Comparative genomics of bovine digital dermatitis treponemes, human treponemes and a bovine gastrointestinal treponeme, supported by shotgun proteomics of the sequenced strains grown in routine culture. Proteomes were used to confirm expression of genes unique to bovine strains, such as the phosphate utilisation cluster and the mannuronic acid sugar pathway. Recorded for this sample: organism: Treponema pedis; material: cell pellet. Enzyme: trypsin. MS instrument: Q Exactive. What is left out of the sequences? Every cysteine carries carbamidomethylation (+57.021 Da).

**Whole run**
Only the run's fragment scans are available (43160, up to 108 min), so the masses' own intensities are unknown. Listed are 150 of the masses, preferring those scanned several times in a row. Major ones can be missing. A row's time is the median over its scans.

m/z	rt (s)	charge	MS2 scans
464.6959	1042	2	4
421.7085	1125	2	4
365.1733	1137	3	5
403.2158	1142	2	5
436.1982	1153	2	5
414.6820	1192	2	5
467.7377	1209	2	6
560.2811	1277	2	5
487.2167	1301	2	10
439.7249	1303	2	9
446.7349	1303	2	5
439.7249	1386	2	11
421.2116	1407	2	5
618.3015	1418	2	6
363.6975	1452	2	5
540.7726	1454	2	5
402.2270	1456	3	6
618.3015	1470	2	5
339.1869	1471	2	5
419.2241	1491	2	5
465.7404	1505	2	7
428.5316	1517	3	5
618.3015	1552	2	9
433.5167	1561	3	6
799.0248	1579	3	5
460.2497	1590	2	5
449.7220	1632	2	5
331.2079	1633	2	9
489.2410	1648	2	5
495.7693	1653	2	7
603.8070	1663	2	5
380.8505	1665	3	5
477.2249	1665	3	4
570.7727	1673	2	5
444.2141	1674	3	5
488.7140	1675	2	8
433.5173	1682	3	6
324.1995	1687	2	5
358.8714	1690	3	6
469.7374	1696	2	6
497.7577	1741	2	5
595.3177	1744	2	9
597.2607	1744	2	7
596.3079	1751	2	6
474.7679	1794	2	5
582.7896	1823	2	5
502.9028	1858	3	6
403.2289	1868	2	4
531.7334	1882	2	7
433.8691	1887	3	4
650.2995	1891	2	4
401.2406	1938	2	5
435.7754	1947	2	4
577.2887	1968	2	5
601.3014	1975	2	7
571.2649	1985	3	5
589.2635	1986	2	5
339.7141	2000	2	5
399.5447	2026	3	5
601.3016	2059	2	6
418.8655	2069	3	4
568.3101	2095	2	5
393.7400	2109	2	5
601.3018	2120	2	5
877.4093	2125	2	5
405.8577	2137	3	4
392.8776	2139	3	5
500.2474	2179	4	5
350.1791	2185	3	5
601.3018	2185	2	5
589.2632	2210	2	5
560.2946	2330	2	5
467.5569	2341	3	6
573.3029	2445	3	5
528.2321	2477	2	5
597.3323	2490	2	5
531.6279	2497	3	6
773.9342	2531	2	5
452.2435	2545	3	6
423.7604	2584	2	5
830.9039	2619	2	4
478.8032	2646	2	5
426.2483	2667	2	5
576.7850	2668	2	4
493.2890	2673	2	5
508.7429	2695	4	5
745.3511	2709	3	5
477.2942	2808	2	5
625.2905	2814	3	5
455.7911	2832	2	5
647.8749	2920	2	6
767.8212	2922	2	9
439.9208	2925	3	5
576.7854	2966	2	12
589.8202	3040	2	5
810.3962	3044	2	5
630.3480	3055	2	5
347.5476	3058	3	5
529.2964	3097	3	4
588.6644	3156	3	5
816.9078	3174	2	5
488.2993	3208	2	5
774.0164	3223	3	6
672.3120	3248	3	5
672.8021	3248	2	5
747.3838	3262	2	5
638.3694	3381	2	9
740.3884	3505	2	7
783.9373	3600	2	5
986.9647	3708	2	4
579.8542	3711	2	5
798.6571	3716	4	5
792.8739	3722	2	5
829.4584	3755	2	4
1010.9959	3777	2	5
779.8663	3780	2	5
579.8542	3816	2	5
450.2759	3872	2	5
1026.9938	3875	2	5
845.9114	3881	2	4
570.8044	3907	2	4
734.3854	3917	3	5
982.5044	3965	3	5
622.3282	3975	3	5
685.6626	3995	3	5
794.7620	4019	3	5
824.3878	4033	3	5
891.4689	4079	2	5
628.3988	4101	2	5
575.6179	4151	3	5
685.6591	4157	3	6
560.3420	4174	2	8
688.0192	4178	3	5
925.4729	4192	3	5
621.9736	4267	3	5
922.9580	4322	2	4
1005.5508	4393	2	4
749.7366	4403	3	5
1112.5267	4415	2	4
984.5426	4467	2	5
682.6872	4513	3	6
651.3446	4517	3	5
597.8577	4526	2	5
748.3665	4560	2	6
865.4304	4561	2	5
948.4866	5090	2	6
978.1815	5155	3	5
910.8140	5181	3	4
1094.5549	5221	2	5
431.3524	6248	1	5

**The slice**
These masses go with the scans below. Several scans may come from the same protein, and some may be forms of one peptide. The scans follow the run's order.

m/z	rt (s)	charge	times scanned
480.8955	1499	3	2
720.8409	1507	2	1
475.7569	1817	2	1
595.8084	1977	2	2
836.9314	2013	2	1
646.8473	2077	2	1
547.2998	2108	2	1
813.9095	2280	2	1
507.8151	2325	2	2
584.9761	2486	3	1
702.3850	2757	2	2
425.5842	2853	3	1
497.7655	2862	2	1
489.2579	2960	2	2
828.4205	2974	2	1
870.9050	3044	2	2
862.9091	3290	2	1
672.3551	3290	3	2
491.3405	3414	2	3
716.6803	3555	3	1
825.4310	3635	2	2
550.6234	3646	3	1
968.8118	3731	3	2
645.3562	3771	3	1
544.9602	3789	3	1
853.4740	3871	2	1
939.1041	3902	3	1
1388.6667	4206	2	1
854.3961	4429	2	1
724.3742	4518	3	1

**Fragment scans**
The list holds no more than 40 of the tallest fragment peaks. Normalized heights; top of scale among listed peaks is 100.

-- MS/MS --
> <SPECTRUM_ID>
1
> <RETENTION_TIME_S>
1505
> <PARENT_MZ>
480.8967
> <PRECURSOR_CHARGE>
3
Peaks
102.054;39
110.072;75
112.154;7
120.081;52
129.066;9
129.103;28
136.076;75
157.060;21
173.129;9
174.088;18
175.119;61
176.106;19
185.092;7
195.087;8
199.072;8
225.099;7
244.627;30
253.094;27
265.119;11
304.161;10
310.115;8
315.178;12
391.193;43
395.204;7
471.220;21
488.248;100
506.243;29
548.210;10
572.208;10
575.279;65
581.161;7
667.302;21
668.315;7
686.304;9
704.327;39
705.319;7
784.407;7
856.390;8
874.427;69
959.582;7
Peptide call: NSLDHGIESPSER [very high, 99%]
Protein: Chemotaxis protein CheA (cheA, S5ZLZ8, Treponema pedis)
Peak identities: 102.05 = immonium E, 110.07 = immonium H, 174.09 = a2, 175.12 = y1, 185.09 = internal-SP, 195.09 = internal-HG, 225.10 = internal-DH-CO, 244.63 = y4(2+), 253.09 = internal-DH, 304.16 = y2, 310.12 = internal-DHG, 391.19 = y3, 471.22 = y4-NH3, 488.25 = y4, 506.24 = y9(2+), 575.28 = y5, 686.30 = y6-H2O, 704.33 = y6, 874.43 = y8

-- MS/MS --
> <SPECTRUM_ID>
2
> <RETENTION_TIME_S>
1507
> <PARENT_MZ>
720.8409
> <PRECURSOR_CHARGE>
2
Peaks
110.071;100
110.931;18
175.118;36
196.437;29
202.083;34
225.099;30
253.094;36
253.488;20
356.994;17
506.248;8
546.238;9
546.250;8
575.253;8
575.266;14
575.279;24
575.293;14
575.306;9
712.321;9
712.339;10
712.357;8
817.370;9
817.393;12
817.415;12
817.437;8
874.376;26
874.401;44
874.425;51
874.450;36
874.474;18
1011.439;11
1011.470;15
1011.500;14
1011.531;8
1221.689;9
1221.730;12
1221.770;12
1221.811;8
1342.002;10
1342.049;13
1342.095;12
The same neutral mass as scan 1, at another charge and at about the same time. Shared peaks include that scan's y1, y5, y8 and y9(2+).
Peptide call: NSLDHGIESPSER [very high, 99%]
Protein: Chemotaxis protein CheA (cheA, S5ZLZ8, Treponema pedis)
Peak identities: 110.07 = immonium H, 175.12 = y1, 202.08 = b2, 506.25 = y9(2+), 575.28 = y5, 712.32 = precursor-NH3(2+), 817.42 = y7, 874.43 = y8, 1011.50 = y9

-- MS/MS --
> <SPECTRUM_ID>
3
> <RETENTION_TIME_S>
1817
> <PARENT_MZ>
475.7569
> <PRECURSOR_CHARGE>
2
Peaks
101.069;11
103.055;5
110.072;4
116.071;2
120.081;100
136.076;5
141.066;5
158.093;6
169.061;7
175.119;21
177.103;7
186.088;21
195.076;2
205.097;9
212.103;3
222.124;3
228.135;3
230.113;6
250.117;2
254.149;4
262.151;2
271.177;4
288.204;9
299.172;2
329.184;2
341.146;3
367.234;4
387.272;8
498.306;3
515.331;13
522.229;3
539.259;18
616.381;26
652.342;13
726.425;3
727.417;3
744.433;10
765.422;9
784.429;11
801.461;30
Peptide call: ANLINYSR [very high, 99%]
Protein: MscS family small conductance mechanosenstiveion channel (tpn32, S6A0L1, Treponema pedis)
Peak identities: 136.08 = immonium Y, 158.09 = a2, 169.06 = b2-NH3, 175.12 = y1, 186.09 = b2, 262.15 = y2, 271.18 = a3, 299.17 = b3, 522.23 = y4-NH3, 539.26 = y4, 652.34 = y5, 765.42 = y6
Probable co-eluting peptide: FGQTQVLR [z=2] - 205.10 = b2, 288.20 = y2, 387.27 = y3, 515.33 = y4, 616.38 = y5, 744.43 = y6, 801.46 = y7

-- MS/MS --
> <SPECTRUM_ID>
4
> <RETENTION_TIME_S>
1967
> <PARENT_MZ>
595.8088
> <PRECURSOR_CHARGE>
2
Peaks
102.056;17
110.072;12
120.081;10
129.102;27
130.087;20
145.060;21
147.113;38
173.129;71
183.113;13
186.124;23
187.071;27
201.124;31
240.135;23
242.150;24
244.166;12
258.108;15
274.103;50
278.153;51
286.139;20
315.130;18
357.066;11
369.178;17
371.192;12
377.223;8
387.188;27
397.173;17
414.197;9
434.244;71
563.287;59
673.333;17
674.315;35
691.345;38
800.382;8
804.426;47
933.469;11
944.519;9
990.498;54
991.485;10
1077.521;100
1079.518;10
Peptide call: ISGELQEGVMK [very high, 99%]
Protein: Chemotaxis protein CheA (cheA, S5ZLZ8, Treponema pedis)
Peak identities: 102.06 = immonium E, 129.10 = y1-H2O, 130.09 = y1-NH3, 145.06 = internal-SG, 147.11 = y1, 173.13 = a2, 183.11 = b2-H2O, 187.07 = internal-GE, 201.12 = b2, 240.14 = b3-H2O, 242.15 = internal-LQ, 258.11 = internal-QE, 274.10 = internal-SGE, 278.15 = y2, 286.14 = internal-EGV, 315.13 = internal-QEG, 369.18 = b4-H2O, 371.19 = internal-ELQ, 377.22 = y3, 387.19 = b4, 414.20 = internal-QEGV, 434.24 = y4, 563.29 = y5, 673.33 = y6-H2O, 674.32 = y6-NH3, 691.35 = y6, 804.43 = y7, 933.47 = y8, 990.50 = y9, 1077.52 = y10

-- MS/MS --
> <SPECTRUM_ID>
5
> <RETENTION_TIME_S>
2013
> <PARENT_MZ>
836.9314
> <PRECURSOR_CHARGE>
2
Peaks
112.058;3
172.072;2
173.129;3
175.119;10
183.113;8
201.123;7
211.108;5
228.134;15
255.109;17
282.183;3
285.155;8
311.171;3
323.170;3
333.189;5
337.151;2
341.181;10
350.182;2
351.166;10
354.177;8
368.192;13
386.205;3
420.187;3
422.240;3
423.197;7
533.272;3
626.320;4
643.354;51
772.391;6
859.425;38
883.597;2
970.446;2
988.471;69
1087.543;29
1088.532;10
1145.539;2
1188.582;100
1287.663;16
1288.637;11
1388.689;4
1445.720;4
Peptide call: LNGTVTVESEPNVGTR [very high, 99%]
Protein: Chemotaxis protein CheA (cheA, S5ZLZ8, Treponema pedis)
Peak identities: 172.07 = internal-NG, 173.13 = internal-TV-CO, 175.12 = y1, 183.11 = internal-TV-H2O, 201.12 = internal-TV, 211.11 = b2-NH3, 228.13 = b2, 285.16 = b3, 311.17 = internal-PNV, 333.19 = y3, 368.19 = b4-H2O, 386.21 = b4, 626.32 = y6-NH3, 643.35 = y6, 772.39 = y7, 859.43 = y8, 970.45 = y9-H2O, 988.47 = y9, 1087.54 = y10, 1188.58 = y11, 1287.66 = y12, 1388.69 = y13, 1445.72 = y14

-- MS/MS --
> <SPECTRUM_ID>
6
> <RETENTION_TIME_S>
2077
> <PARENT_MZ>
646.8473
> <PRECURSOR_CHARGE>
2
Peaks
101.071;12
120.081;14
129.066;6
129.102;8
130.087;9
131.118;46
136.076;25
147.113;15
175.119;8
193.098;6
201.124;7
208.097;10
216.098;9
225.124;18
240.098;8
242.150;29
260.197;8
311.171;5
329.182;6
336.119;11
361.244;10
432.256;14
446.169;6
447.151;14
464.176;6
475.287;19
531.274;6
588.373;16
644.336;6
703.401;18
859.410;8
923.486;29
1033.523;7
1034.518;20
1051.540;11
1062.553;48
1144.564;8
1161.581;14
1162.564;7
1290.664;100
Peptide call: IQQGYDINTIK [very high, 99%]
Protein: Chemotaxis protein CheA (cheA, S5ZLZ8, Treponema pedis)
Peak identities: 101.07 = immonium Q, 129.10 = y1-H2O, 130.09 = y1-NH3, 136.08 = immonium Y, 147.11 = y1, 216.10 = internal-NT, 225.12 = b2-NH3, 242.15 = b2, 260.20 = y2, 311.17 = internal-INT-H2O, 329.18 = internal-INT, 336.12 = internal-GYD, 361.24 = y3, 464.18 = internal-QGYD, 475.29 = y4, 588.37 = y5, 703.40 = y6, 923.49 = y8, 1033.52 = y9-H2O, 1034.52 = y9-NH3, 1051.54 = y9, 1161.58 = y10-H2O, 1162.56 = y10-NH3

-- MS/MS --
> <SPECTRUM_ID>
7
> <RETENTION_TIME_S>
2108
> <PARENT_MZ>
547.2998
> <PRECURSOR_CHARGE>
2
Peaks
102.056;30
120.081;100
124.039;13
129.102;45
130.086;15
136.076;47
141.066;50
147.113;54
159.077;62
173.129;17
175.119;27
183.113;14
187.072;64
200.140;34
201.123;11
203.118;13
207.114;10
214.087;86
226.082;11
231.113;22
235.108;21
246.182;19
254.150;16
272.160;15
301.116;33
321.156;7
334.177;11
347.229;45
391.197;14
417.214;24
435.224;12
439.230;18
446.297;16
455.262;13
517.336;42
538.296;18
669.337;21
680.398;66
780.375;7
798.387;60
Peptide call: GENLYAVTVK [very high, 99%]
Protein: Chemotaxis protein CheA (cheA, S5ZLZ8, Treponema pedis)
Peak identities: 102.06 = immonium E, 129.10 = y1-H2O, 130.09 = y1-NH3, 136.08 = immonium Y, 147.11 = y1, 159.08 = a2, 187.07 = b2, 246.18 = y2, 254.15 = internal-AVT-H2O, 272.16 = internal-AVT, 301.12 = b3, 334.18 = internal-YAV, 347.23 = y3, 391.20 = internal-NLY, 435.22 = internal-YAVT, 446.30 = y4, 517.34 = y5, 538.30 = precursor-H2O(2+), 680.40 = y6

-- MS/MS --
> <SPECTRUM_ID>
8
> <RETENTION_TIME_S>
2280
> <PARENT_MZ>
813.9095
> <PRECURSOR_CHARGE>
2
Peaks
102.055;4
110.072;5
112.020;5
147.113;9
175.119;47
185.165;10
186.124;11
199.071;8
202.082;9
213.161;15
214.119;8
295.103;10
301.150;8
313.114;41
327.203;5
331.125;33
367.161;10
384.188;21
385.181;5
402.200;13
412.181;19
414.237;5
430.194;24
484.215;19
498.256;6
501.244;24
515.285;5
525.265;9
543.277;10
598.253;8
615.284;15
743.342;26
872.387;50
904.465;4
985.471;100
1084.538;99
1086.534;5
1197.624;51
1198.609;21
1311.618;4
Peptide call: ESNVLVIEQNPNDR [very high, 99%]
Protein: Chemotaxis protein CheA (cheA, S5ZLZ8, Treponema pedis)
Peak identities: 102.06 = a1, 175.12 = y1, 185.17 = internal-VL-CO, 186.12 = internal-NV-CO, 199.07 = b2-H2O, 202.08 = internal-SN, 213.16 = internal-VL, 214.12 = internal-NV, 301.15 = internal-SNV, 313.11 = b3-H2O, 327.20 = internal-NVL, 331.13 = b3, 402.20 = a4, 412.18 = b4-H2O, 414.24 = internal-SNVL, 430.19 = b4, 484.22 = y4-NH3, 501.24 = y4, 515.29 = a5, 525.27 = b5-H2O, 543.28 = b5, 598.25 = y5-NH3, 615.28 = y5, 743.34 = y6, 872.39 = y7, 985.47 = y8, 1084.54 = y9, 1197.62 = y10

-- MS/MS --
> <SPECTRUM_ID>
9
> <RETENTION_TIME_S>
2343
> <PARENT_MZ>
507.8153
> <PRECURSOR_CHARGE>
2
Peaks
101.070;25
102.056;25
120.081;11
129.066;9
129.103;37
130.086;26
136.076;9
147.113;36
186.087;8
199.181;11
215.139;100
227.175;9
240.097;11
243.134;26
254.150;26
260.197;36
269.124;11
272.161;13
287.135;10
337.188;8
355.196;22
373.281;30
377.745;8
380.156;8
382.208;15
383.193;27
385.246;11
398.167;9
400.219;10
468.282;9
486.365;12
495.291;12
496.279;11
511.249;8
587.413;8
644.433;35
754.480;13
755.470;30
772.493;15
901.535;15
Peptide call: LEQGTLLLK [very high, 99%]
Protein: Chemotaxis protein CheA (cheA, S5ZLZ8, Treponema pedis)
Peak identities: 101.07 = immonium Q, 102.06 = immonium E, 129.10 = y1-H2O, 130.09 = y1-NH3, 147.11 = y1, 186.09 = internal-QG, 199.18 = internal-LL-CO, 215.14 = a2, 227.18 = internal-LL, 243.13 = b2, 254.15 = internal-GTL-H2O, 260.20 = y2, 269.12 = internal-QGT-H2O, 272.16 = internal-GTL, 287.14 = internal-QGT, 373.28 = y3, 377.75 = y7-H2O(2+), 385.25 = internal-GTLL, 400.22 = internal-QGTL, 486.37 = y4, 511.25 = b5-H2O, 587.41 = y5, 644.43 = y6, 754.48 = y7-H2O, 755.47 = y7-NH3, 772.49 = y7, 901.54 = y8

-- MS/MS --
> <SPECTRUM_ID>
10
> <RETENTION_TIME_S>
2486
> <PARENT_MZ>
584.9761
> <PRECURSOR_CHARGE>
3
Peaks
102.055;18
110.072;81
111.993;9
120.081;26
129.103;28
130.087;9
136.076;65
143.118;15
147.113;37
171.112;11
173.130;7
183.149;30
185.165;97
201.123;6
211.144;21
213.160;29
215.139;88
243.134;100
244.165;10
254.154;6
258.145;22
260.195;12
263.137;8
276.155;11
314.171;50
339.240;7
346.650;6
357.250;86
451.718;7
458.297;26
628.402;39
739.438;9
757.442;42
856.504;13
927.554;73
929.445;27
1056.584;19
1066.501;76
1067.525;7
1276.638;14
Peptide call: IVYTPLHGTGAMHVEK [high, 90%]
Protein: Phosphoglucomutase (HMPREF9195_01812, A0AA87NTH3, Treponema medium)
Peak identities: 102.06 = immonium E, 110.07 = immonium H, 129.10 = y1-H2O, 130.09 = y1-NH3, 136.08 = immonium Y, 147.11 = y1, 185.17 = a2, 213.16 = b2, 258.15 = y2-H2O, 276.16 = y2, 929.45 = y9, 1066.50 = y10, 1276.64 = y12
Probable co-eluting peptide: IEAVEGITPIK [z=2] - 243.13 = b2, 260.20 = y2, 314.17 = b3, 357.25 = y3, 458.30 = y4, 628.40 = y6, 757.44 = y7, 927.55 = y9, 1056.58 = y10

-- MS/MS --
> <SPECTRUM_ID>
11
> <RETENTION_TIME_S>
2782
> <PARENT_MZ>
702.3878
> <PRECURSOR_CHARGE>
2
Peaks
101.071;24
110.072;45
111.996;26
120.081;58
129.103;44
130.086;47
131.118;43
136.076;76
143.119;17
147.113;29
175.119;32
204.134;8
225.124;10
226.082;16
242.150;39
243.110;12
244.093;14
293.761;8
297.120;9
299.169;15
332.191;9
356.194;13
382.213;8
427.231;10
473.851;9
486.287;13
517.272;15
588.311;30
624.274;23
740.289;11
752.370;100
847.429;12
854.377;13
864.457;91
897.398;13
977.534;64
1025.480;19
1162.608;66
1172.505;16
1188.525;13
Peptide call: LQNALYLAVNER [very high, 99%]
Protein: MscS family small conductance mechanosenstiveion channel (tpn32, S6A0L1, Treponema pedis)
Peak identities: 101.07 = immonium Q, 136.08 = immonium Y, 175.12 = y1, 225.12 = b2-NH3, 226.08 = internal-NE-H2O, 242.15 = b2, 243.11 = internal-QN, 244.09 = internal-NE, 299.17 = internal-NAL, 356.19 = b3, 427.23 = b4, 517.27 = y4, 588.31 = y5, 847.43 = y7-NH3, 864.46 = y7, 977.53 = y8, 1162.61 = y10

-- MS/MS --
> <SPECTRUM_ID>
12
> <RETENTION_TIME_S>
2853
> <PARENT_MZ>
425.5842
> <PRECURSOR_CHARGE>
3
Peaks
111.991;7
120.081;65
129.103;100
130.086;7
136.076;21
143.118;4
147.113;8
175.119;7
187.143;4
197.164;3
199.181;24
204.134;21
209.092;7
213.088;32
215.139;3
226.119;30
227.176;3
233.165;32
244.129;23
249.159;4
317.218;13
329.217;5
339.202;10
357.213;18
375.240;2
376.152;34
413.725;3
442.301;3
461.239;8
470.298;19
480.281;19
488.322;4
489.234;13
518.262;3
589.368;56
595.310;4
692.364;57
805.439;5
Peptide call: LLDKIPDYLGK [very high, 99%]
Protein: Chemotaxis protein CheA (cheA, S5ZLZ8, Treponema pedis)
Peak identities: 129.10 = y1-H2O, 130.09 = y1-NH3, 136.08 = immonium Y, 147.11 = y1, 199.18 = a2, 204.13 = y2, 227.18 = b2, 317.22 = y3, 357.21 = internal-LDK, 376.15 = internal-PDY, 442.30 = a4, 470.30 = b4, 480.28 = y4, 489.23 = internal-IPDY, 595.31 = y5, 692.36 = y6, 805.44 = y7

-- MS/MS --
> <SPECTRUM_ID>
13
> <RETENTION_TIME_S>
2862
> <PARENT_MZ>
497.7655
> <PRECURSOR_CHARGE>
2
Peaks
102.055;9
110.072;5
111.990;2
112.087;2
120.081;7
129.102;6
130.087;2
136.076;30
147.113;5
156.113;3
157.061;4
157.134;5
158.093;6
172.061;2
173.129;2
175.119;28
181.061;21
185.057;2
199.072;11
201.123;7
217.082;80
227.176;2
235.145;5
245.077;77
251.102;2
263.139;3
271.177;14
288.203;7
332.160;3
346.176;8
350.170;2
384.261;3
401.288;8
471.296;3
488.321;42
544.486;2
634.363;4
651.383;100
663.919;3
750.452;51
Peptide call: DEVYSLLR [very high, 99%]
Protein: Chemotaxis protein CheA (cheA, S5ZLZ8, Treponema pedis)
Peak identities: 102.06 = immonium E, 112.09 = immonium R-NH3, 136.08 = immonium Y, 158.09 = y1-NH3, 173.13 = internal-SL-CO, 175.12 = y1, 201.12 = internal-SL, 217.08 = a2, 227.18 = internal-LL, 235.15 = internal-VY-CO, 245.08 = b2, 251.10 = internal-YS, 263.14 = internal-VY, 271.18 = y2-NH3, 288.20 = y2, 332.16 = internal-VYS-H2O, 350.17 = internal-VYS, 384.26 = y3-NH3, 401.29 = y3, 471.30 = y4-NH3, 488.32 = y4, 634.36 = y5-NH3, 651.38 = y5, 750.45 = y6

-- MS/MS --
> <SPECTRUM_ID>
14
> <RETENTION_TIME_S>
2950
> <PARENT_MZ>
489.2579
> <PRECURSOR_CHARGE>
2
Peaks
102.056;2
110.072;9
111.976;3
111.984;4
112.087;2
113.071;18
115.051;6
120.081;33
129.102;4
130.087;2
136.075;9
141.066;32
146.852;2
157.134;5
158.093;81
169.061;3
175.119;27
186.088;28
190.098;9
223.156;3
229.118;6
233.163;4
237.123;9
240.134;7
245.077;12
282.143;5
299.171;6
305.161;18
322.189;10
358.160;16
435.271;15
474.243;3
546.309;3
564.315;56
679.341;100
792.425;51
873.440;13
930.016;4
Peptide call: NAIDEIFR [very high, 99%]
Protein: Chemotaxis protein CheA (cheA, S5ZLZ8, Treponema pedis)
Peak identities: 102.06 = immonium E, 112.09 = immonium R-NH3, 120.08 = immonium F, 158.09 = a2, 169.06 = b2-NH3, 175.12 = y1, 186.09 = b2, 229.12 = internal-ID, 245.08 = internal-DE, 282.14 = b3-NH3, 299.17 = b3, 305.16 = y2-NH3, 322.19 = y2, 358.16 = internal-IDE, 435.27 = y3, 546.31 = y4-H2O, 564.32 = y4, 679.34 = y5, 792.43 = y6

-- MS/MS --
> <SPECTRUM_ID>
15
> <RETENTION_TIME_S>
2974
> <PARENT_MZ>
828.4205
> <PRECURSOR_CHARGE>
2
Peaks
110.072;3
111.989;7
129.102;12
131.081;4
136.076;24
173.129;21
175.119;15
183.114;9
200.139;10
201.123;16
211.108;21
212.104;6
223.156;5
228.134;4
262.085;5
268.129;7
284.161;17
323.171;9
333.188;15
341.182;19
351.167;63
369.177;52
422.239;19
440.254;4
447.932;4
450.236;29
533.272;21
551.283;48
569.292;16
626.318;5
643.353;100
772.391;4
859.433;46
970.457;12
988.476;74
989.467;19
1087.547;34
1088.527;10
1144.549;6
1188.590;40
Compared with scan 5, this peptide measures about 17.02 Da lighter. Recurring here: that scan's y1, y3, y6, y7, y8, y9, y10 and y11. Moved by the same mass: that scan's b2 to 211.11, b3 to 268.13, b4 to 369.18.
Peptide call: LN[Ammonia-loss]GTVTVESEPNVGTR [moderate, 70%]
Protein: Chemotaxis protein CheA (cheA, S5ZLZ8, Treponema pedis), if the peptide is right
Peak identities: 173.13 = internal-TV-CO, 175.12 = y1, 183.11 = a2, 201.12 = internal-TV, 211.11 = b2, 212.10 = internal-PN, 268.13 = b3, 333.19 = y3, 341.18 = a4, 351.17 = b4-H2O, 369.18 = b4, 450.24 = b5-H2O, 551.28 = b6-H2O, 569.29 = b6, 626.32 = y6-NH3, 643.35 = y6, 772.39 = y7, 859.43 = y8, 970.46 = y9-H2O, 988.48 = y9, 1087.55 = y10, 1188.59 = y11

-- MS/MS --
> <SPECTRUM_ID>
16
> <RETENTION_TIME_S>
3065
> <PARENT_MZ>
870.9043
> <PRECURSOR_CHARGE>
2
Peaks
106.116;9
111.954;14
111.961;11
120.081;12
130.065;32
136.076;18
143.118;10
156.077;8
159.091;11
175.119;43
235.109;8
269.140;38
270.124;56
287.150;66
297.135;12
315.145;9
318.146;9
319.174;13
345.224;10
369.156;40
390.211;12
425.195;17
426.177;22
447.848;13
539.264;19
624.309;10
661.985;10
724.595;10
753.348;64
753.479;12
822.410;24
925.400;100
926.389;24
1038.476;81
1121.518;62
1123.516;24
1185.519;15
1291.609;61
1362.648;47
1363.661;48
Peptide call: QWAGIM[Oxidation]IGDEAYAGSR [very high, 99%]
Protein: Tyrosine phenol-lyase (tpl, A0A0B7GY79, Treponema phagedenis)
Peak identities: 136.08 = immonium Y, 159.09 = immonium W, 175.12 = y1, 235.11 = internal-AY, 287.15 = a2, 297.14 = b2-H2O, 315.15 = b2, 318.15 = internal-GIM[Oxidation], 319.17 = y3, 369.16 = b3-NH3, 390.21 = y4, 425.20 = b4-H2O, 426.18 = b4-NH3, 539.26 = b5-NH3, 624.31 = y6, 753.35 = y7, 925.40 = y9, 1038.48 = y10, 1121.52 = y11-CH4SO, 1185.52 = y11

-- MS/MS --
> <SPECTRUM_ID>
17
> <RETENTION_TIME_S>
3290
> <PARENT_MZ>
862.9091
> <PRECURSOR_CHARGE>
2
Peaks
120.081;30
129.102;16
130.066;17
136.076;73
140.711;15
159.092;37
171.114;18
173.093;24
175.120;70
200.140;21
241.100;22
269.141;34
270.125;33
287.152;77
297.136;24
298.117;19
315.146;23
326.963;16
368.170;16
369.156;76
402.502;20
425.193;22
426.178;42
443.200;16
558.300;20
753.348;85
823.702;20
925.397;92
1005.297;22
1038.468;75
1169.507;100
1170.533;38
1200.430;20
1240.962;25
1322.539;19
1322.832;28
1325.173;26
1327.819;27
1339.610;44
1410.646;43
Against scan 16, this peptide measures about 15.99 Da lighter. The peaks in common include scan 16's b2, y1, y7, y9 and y10. Shifted by that mass: scan 16's y11 to 1169.51.
Peptide call: QWAGIMIGDEAYAGSR [very high, 99%]
Protein: Tyrosine phenol-lyase (tpl, A0A0B7GY79, Treponema phagedenis)
Peak identities: 136.08 = immonium Y, 159.09 = immonium W, 175.12 = y1, 287.15 = a2, 297.14 = b2-H2O, 298.12 = b2-NH3, 315.15 = b2, 368.17 = b3-H2O, 369.16 = b3-NH3, 425.19 = b4-H2O, 426.18 = b4-NH3, 443.20 = b4, 753.35 = y7, 925.40 = y9, 1038.47 = y10, 1169.51 = y11, 1339.61 = y13, 1410.65 = y14

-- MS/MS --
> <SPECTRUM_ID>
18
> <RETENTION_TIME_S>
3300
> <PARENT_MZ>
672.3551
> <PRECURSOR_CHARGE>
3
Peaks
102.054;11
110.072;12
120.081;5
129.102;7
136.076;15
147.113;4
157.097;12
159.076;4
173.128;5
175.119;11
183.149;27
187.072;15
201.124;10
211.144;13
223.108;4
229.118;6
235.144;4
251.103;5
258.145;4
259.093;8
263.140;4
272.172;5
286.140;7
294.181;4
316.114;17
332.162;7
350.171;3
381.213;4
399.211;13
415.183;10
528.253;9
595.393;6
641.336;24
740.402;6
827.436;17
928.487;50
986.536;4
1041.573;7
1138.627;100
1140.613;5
Peptide call: VGEEVYSIPITSVIESHR [very high, 99%]
Protein: Chemotaxis protein CheA (cheA, S5ZLZ8, Treponema pedis)
Peak identities: 102.05 = immonium E, 110.07 = immonium H, 129.10 = a2, 136.08 = immonium Y, 157.10 = b2, 159.08 = internal-GE-CO, 173.13 = internal-SI-CO, 175.12 = y1, 183.15 = internal-IP-CO, 187.07 = internal-GE, 201.12 = internal-SI, 211.14 = internal-IP, 223.11 = internal-YS-CO, 229.12 = internal-EV, 235.14 = internal-VY-CO, 251.10 = internal-YS, 258.15 = a3, 259.09 = internal-EE, 263.14 = internal-VY, 286.14 = b3, 316.11 = internal-GEE, 332.16 = internal-VYS-H2O, 350.17 = internal-VYS, 399.21 = y3, 415.18 = b4, 528.25 = y4, 641.34 = y5, 740.40 = y6, 827.44 = y7, 928.49 = y8, 1041.57 = y9, 1138.63 = y10

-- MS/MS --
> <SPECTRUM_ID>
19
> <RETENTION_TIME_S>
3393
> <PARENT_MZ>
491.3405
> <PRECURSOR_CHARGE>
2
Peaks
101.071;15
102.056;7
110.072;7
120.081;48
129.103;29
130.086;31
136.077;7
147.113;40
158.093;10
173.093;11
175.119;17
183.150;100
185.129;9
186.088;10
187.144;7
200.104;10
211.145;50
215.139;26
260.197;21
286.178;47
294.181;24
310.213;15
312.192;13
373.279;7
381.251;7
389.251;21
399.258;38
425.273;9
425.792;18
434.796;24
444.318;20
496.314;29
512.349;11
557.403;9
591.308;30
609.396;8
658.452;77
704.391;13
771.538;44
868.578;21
Peptide call: LPLTLAIIK [very high, 99%]
Protein: Chemotaxis protein CheA (cheA, S5ZLZ8, Treponema pedis)
Peak identities: 129.10 = y1-H2O, 130.09 = y1-NH3, 147.11 = y1, 183.15 = a2, 185.13 = internal-LA, 187.14 = internal-LT-CO, 211.15 = b2, 215.14 = internal-LT, 260.20 = y2, 286.18 = internal-TLA, 294.18 = internal-PLT-H2O, 312.19 = internal-PLT, 373.28 = y3, 399.26 = internal-LTLA, 425.27 = b4, 425.79 = y8-H2O(2+), 434.80 = y8(2+), 444.32 = y4, 496.31 = internal-PLTLA, 557.40 = y5, 609.40 = b6, 658.45 = y6, 771.54 = y7, 868.58 = y8

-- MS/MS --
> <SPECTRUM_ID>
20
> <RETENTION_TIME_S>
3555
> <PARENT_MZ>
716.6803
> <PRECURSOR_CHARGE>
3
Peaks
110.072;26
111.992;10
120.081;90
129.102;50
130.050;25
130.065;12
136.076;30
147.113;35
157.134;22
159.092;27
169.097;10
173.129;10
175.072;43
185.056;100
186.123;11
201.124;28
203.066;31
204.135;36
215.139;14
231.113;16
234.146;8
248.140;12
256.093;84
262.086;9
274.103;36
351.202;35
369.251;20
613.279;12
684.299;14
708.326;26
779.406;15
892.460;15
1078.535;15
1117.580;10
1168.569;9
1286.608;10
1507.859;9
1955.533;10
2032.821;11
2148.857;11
Peptide call: DSAITCTLHAWALNENFGK [very high, 99%]
Protein: MscS family small conductance mechanosenstiveion channel (tpn32, S6A0L1, Treponema pedis)
Peak identities: 110.07 = immonium H, 120.08 = immonium F, 129.10 = y1-H2O, 147.11 = y1, 159.09 = immonium W, 175.07 = a2, 185.06 = b2-H2O, 186.12 = y2-H2O, 203.07 = b2, 204.14 = y2, 215.14 = internal-IT, 256.09 = b3-H2O, 262.09 = internal-TC, 274.10 = b3, 351.20 = y3, 708.33 = y6, 892.46 = y8, 1078.54 = y9, 1286.61 = y11

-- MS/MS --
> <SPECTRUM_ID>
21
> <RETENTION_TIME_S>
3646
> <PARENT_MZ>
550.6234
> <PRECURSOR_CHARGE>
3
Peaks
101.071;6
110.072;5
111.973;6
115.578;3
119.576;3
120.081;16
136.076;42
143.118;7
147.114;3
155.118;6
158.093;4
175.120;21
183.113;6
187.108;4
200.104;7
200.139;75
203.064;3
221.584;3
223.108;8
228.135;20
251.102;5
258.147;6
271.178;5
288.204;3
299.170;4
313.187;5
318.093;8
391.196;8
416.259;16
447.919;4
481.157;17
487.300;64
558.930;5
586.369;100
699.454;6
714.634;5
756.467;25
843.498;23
Peptide call: NIYSDDVSGIVAQLR [very high, 99%]
Protein: Chemotaxis protein CheA (cheA, S5ZLZ8, Treponema pedis)
Peak identities: 101.07 = immonium Q, 136.08 = immonium Y, 158.09 = y1-NH3, 175.12 = y1, 187.11 = internal-VS, 200.10 = internal-AQ, 200.14 = a2, 203.06 = internal-SD, 223.11 = internal-YS-CO, 228.14 = b2, 251.10 = internal-YS, 258.15 = internal-SGI, 271.18 = y2-NH3, 288.20 = y2, 299.17 = internal-VAQ, 313.19 = internal-AQL, 318.09 = internal-SDD, 391.20 = b3, 416.26 = y3, 481.16 = internal-YSDD, 487.30 = y4, 586.37 = y5, 699.45 = y6, 756.47 = y7, 843.50 = y8

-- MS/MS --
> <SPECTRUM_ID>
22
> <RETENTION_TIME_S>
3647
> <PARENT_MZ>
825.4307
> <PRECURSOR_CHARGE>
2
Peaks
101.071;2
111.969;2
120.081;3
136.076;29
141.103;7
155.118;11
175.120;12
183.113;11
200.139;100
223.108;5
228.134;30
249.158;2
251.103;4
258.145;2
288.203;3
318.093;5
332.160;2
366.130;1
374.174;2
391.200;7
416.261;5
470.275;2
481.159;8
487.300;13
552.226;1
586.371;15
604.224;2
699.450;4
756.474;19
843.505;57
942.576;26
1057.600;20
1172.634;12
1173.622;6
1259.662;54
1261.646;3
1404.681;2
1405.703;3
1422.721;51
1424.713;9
The same neutral mass as scan 21, at another charge and at about the same time. The peaks in common include scan 21's y1, y2, y3, y4, y5, y6, y7 and y8.
Peptide call: NIYSDDVSGIVAQLR [very high, 99%]
Protein: Chemotaxis protein CheA (cheA, S5ZLZ8, Treponema pedis)
Peak identities: 101.07 = immonium Q, 136.08 = immonium Y, 175.12 = y1, 200.14 = a2, 223.11 = internal-YS-CO, 228.13 = b2, 251.10 = internal-YS, 258.15 = internal-SGI, 288.20 = y2, 318.09 = internal-SDD, 366.13 = internal-YSD, 374.17 = b3-NH3, 391.20 = b3, 416.26 = y3, 470.28 = y4-NH3, 481.16 = internal-YSDD, 487.30 = y4, 586.37 = y5, 699.45 = y6, 756.47 = y7, 843.51 = y8, 942.58 = y9, 1057.60 = y10, 1172.63 = y11, 1259.66 = y12, 1405.70 = y13-NH3, 1422.72 = y13

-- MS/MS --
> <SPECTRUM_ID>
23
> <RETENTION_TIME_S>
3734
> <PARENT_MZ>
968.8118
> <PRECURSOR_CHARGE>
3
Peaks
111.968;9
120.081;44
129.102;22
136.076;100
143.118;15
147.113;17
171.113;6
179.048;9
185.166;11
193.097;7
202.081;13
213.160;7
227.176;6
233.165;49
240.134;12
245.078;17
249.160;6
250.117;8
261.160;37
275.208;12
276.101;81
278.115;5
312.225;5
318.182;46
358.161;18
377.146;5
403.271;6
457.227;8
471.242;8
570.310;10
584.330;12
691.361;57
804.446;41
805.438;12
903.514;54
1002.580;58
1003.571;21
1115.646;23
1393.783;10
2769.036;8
Peptide call: LFGINSAETDEDGYNYIVVIGTEEKK [high, 90%]
Protein: Chemotaxis protein CheA (cheA, S5ZLZ8, Treponema pedis)
Peak identities: 120.08 = immonium F, 129.10 = y1-H2O, 136.08 = immonium Y, 143.12 = internal-GI-CO, 147.11 = y1, 171.11 = internal-GI, 185.17 = internal-IV-CO, 202.08 = internal-NS, 213.16 = internal-IV, 233.17 = a2, 245.08 = internal-DE, 250.12 = internal-YN-CO, 261.16 = b2, 275.21 = y2, 278.12 = internal-YN, 318.18 = b3, 691.36 = y6, 804.45 = y7, 903.51 = y8, 1002.58 = y9

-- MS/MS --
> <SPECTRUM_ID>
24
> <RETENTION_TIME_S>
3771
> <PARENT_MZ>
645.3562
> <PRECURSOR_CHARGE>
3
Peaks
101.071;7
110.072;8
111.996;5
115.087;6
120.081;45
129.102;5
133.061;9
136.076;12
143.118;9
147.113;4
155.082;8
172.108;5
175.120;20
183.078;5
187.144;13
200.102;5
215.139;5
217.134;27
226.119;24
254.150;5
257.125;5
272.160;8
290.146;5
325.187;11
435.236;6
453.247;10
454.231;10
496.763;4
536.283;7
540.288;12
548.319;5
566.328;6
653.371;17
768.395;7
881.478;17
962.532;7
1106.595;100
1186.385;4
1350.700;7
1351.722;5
Peptide call: QAGITIPFPQLDIHIDR [very high, 99%]
Protein: MscS family small conductance mechanosenstiveion channel (tpn32, S6A0L1, Treponema pedis)
Peak identities: 101.07 = a1, 110.07 = immonium H, 120.08 = immonium F, 172.11 = a2, 175.12 = y1, 183.08 = b2-NH3, 187.14 = internal-IT-CO, 200.10 = b2, 215.14 = internal-IT, 226.12 = internal-PQ, 254.15 = internal-GIT-H2O, 257.13 = b3, 272.16 = internal-GIT, 290.15 = y2, 453.25 = b5-H2O, 454.23 = b5-NH3, 496.76 = y8-NH3(2+), 540.29 = y4, 566.33 = b6-H2O, 653.37 = y5, 768.40 = y6, 881.48 = y7, 1106.60 = y9, 1350.70 = y11

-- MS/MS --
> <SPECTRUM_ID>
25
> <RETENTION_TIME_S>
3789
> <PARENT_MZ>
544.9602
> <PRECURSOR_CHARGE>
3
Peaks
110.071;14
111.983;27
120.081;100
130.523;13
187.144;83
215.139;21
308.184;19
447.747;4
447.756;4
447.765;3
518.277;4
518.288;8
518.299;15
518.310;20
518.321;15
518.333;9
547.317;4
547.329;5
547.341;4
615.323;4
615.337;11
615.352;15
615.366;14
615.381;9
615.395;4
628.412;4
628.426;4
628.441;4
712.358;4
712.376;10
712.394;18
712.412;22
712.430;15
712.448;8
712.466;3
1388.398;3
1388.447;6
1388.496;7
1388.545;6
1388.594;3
Peptide call: TIEFTLTDPPPFVR [high, 90%]
Protein: MscS family small conductance mechanosenstiveion channel (tpn32, S6A0L1, Treponema pedis)
Peak identities: 120.08 = immonium F, 187.14 = a2, 215.14 = b2, 308.18 = y5(2+), 518.31 = y4, 615.37 = y5, 712.41 = y6

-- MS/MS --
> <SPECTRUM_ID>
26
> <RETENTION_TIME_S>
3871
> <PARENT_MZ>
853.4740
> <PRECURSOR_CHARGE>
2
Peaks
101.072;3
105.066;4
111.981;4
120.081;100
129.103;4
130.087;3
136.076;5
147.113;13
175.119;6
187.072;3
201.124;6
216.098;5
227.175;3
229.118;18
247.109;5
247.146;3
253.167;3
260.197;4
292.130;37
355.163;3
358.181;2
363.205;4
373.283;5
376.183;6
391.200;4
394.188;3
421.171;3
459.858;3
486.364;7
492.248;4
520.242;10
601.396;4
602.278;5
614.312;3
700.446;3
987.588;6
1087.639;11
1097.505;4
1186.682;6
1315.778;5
Peptide call: SGFVEVTGQTVDILLK [very high, 99%]
Protein: Chemotaxis protein CheA (cheA, S5ZLZ8, Treponema pedis)
Peak identities: 101.07 = immonium Q, 120.08 = immonium F, 129.10 = y1-H2O, 130.09 = y1-NH3, 147.11 = y1, 201.12 = internal-VT, 227.18 = internal-IL, 229.12 = internal-VE, 247.15 = internal-FV, 260.20 = y2, 292.13 = b3, 363.21 = a4, 373.28 = y3, 391.20 = b4, 486.36 = y4, 492.25 = a5, 520.24 = b5, 601.40 = y5, 1087.64 = y10

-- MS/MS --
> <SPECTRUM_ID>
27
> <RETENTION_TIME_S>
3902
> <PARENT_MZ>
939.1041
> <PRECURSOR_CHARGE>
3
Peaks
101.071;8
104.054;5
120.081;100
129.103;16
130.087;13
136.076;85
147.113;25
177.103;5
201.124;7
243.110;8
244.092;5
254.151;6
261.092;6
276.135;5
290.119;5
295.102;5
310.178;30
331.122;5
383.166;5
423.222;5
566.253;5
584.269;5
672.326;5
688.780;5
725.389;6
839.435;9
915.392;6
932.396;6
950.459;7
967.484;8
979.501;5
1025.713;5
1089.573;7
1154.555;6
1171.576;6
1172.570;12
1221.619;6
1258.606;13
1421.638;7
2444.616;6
Peptide call: ASLNQSAMEFSDLYSGFQNSNTIYK [high, 90%]
Protein: Chemotaxis protein CheA (cheA, S5ZLZ8, Treponema pedis)
Peak identities: 101.07 = immonium Q, 104.05 = immonium M, 120.08 = immonium F, 129.10 = y1-H2O, 130.09 = y1-NH3, 136.08 = immonium Y, 147.11 = y1, 201.12 = internal-SL, 243.11 = internal-NQ, 254.15 = b3-H2O, 261.09 = internal-ME, 276.14 = internal-FQ, 290.12 = internal-SAM, 310.18 = y2, 584.27 = b6-NH3, 672.33 = b7, 725.39 = y6, 839.44 = y7, 915.39 = b9-NH3, 950.46 = y8-NH3, 967.48 = y8, 1154.56 = y10-NH3, 1171.58 = y10, 1258.61 = y11

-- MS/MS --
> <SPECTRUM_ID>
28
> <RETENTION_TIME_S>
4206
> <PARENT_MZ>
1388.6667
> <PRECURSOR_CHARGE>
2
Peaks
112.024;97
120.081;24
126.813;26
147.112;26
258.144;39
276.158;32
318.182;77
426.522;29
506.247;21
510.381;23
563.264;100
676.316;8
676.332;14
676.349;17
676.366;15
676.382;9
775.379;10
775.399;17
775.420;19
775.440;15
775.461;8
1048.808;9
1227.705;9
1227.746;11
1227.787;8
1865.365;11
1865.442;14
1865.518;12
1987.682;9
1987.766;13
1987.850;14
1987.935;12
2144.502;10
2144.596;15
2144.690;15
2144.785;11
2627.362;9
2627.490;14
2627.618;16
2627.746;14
Compared with scan 23, the neutral mass is about 128.09 Da lighter. Shared peaks include that scan's b3 and y1. Moved by the same mass: scan 23's y6 to 563.26 (y5 here), y7 to 676.35 (y6 here), y8 to 775.42 (y7 here).
Peptide call: LFGINSAETDEDGYNYIVVIGTEEK [high, 90%]
Protein: Chemotaxis protein CheA (cheA, S5ZLZ8, Treponema pedis)
Peak identities: 120.08 = immonium F, 147.11 = y1, 258.14 = y2-H2O, 276.16 = y2, 318.18 = b3, 506.25 = y4, 563.26 = y5, 676.35 = y6, 775.42 = y7

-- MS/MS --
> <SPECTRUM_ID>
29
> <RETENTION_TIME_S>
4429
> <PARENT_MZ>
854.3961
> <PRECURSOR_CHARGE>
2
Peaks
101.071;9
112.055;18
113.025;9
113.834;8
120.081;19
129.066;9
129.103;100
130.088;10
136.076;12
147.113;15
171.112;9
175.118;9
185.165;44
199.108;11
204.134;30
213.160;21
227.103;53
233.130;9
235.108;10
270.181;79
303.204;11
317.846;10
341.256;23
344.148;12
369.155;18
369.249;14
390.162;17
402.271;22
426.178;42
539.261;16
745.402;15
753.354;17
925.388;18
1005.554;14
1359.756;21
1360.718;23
Compared with scan 17, this peptide measures about 17.03 Da lighter. The peaks in common include scan 17's y1, y7 and y9. Moved by the same mass: scan 17's b4 to 426.18.
Peptide call: [Gln->pyro-Glu]-QWAGIMIGDEAYAGSR [high, 90%]
Protein: Tyrosine phenol-lyase (tpl, A0A0B7GY79, Treponema phagedenis)
Peak identities: 101.07 = immonium Q, 136.08 = immonium Y, 175.12 = y1, 369.16 = b3, 426.18 = b4, 539.26 = b5, 753.35 = y7, 925.39 = y9

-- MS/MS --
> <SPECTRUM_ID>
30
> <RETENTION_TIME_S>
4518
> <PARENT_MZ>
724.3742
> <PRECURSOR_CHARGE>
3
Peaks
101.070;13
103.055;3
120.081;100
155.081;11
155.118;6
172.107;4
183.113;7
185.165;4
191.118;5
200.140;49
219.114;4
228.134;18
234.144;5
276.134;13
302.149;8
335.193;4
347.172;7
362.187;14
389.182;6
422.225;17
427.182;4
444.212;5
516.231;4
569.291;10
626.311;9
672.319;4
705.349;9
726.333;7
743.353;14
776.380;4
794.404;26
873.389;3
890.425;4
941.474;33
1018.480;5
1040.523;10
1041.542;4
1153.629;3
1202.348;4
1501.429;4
Peptide call: NLTDVEAFQLVFAPGFSTSK [very high, 99%]
Protein: Chemotaxis protein CheA (cheA, S5ZLZ8, Treponema pedis)
Peak identities: 101.07 = immonium Q, 120.08 = immonium F, 155.08 = internal-PG, 191.12 = internal-AF-CO, 200.14 = a2, 219.11 = internal-AF, 228.13 = b2, 234.14 = y2, 276.13 = internal-FQ, 302.15 = internal-PGF, 335.19 = y3, 347.17 = internal-AFQ, 362.19 = y7(2+), 389.18 = internal-PGFS, 422.23 = y4, 427.18 = b4-NH3, 444.21 = b4, 569.29 = y5, 626.31 = y6, 672.32 = b6, 705.35 = y7-H2O, 726.33 = b7-NH3, 743.35 = b7, 794.40 = y8, 873.39 = b8-NH3, 890.43 = b8, 941.47 = y9, 1018.48 = b9, 1153.63 = y11

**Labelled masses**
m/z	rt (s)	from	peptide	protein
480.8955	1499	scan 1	NSLDHGIESPSER	cheA
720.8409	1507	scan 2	NSLDHGIESPSER	cheA
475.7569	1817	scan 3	ANLINYSR	tpn32
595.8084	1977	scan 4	ISGELQEGVMK	cheA
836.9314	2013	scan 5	LNGTVTVESEPNVGTR	cheA
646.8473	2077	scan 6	IQQGYDINTIK	cheA
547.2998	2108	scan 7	GENLYAVTVK	cheA
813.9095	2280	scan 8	ESNVLVIEQNPNDR	cheA
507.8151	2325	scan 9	LEQGTLLLK	cheA
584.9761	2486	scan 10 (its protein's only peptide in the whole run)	IVYTPLHGTGAMHVEK	Phosphoglucomutase (A0AA87NTH3) (rests on one peptide)
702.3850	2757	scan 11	LQNALYLAVNER	tpn32
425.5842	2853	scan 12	LLDKIPDYLGK	cheA
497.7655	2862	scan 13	DEVYSLLR	cheA
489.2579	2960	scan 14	NAIDEIFR	cheA
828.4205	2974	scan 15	LN[Ammonia-loss]GTVTVESEPNVGTR (uncertain)	cheA, if the peptide is right
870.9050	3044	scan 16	QWAGIM[Oxidation]IGDEAYAGSR	tpl
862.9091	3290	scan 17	QWAGIMIGDEAYAGSR	tpl
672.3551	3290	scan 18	VGEEVYSIPITSVIESHR	cheA
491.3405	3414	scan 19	LPLTLAIIK	cheA
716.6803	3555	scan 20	DSAITCTLHAWALNENFGK	tpn32
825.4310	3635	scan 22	NIYSDDVSGIVAQLR	cheA
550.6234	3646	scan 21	NIYSDDVSGIVAQLR	cheA
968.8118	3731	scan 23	LFGINSAETDEDGYNYIVVIGTEEKK	cheA
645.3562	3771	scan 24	QAGITIPFPQLDIHIDR	tpn32
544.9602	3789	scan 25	TIEFTLTDPPPFVR	tpn32
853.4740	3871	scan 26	SGFVEVTGQTVDILLK	cheA
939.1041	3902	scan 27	ASLNQSAMEFSDLYSGFQNSNTIYK	cheA
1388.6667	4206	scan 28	LFGINSAETDEDGYNYIVVIGTEEK	cheA
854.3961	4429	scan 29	[Gln->pyro-Glu]-QWAGIMIGDEAYAGSR	tpl
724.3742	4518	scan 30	NLTDVEAFQLVFAPGFSTSK	cheA

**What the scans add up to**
- Scans 1, 2, 4, 5, 6, 7, 8, 9, 12, 13, 14, 18, 19, 21, 22, 23, 26, 27, 28 and 30: 18 peptides of Chemotaxis protein CheA (cheA, S5ZLZ8, Treponema pedis). These scans cover residues 28-49, 82-97, 113-127, 185-194, 369-393, 399-420, 458-468, 525-537, 543-551, 590-609, 631-646, 651-659, 665-682, 701-708 and 712-737 of its 806 residues. Scan 15 may belong here too.
- Scans 3, 11, 20, 24 and 25: 5 peptides of MscS family small conductance mechanosenstiveion channel (tpn32, S6A0L1, Treponema pedis). These scans cover residues 190-197, 228-241, 247-277 and 280-296 of its 308 residues.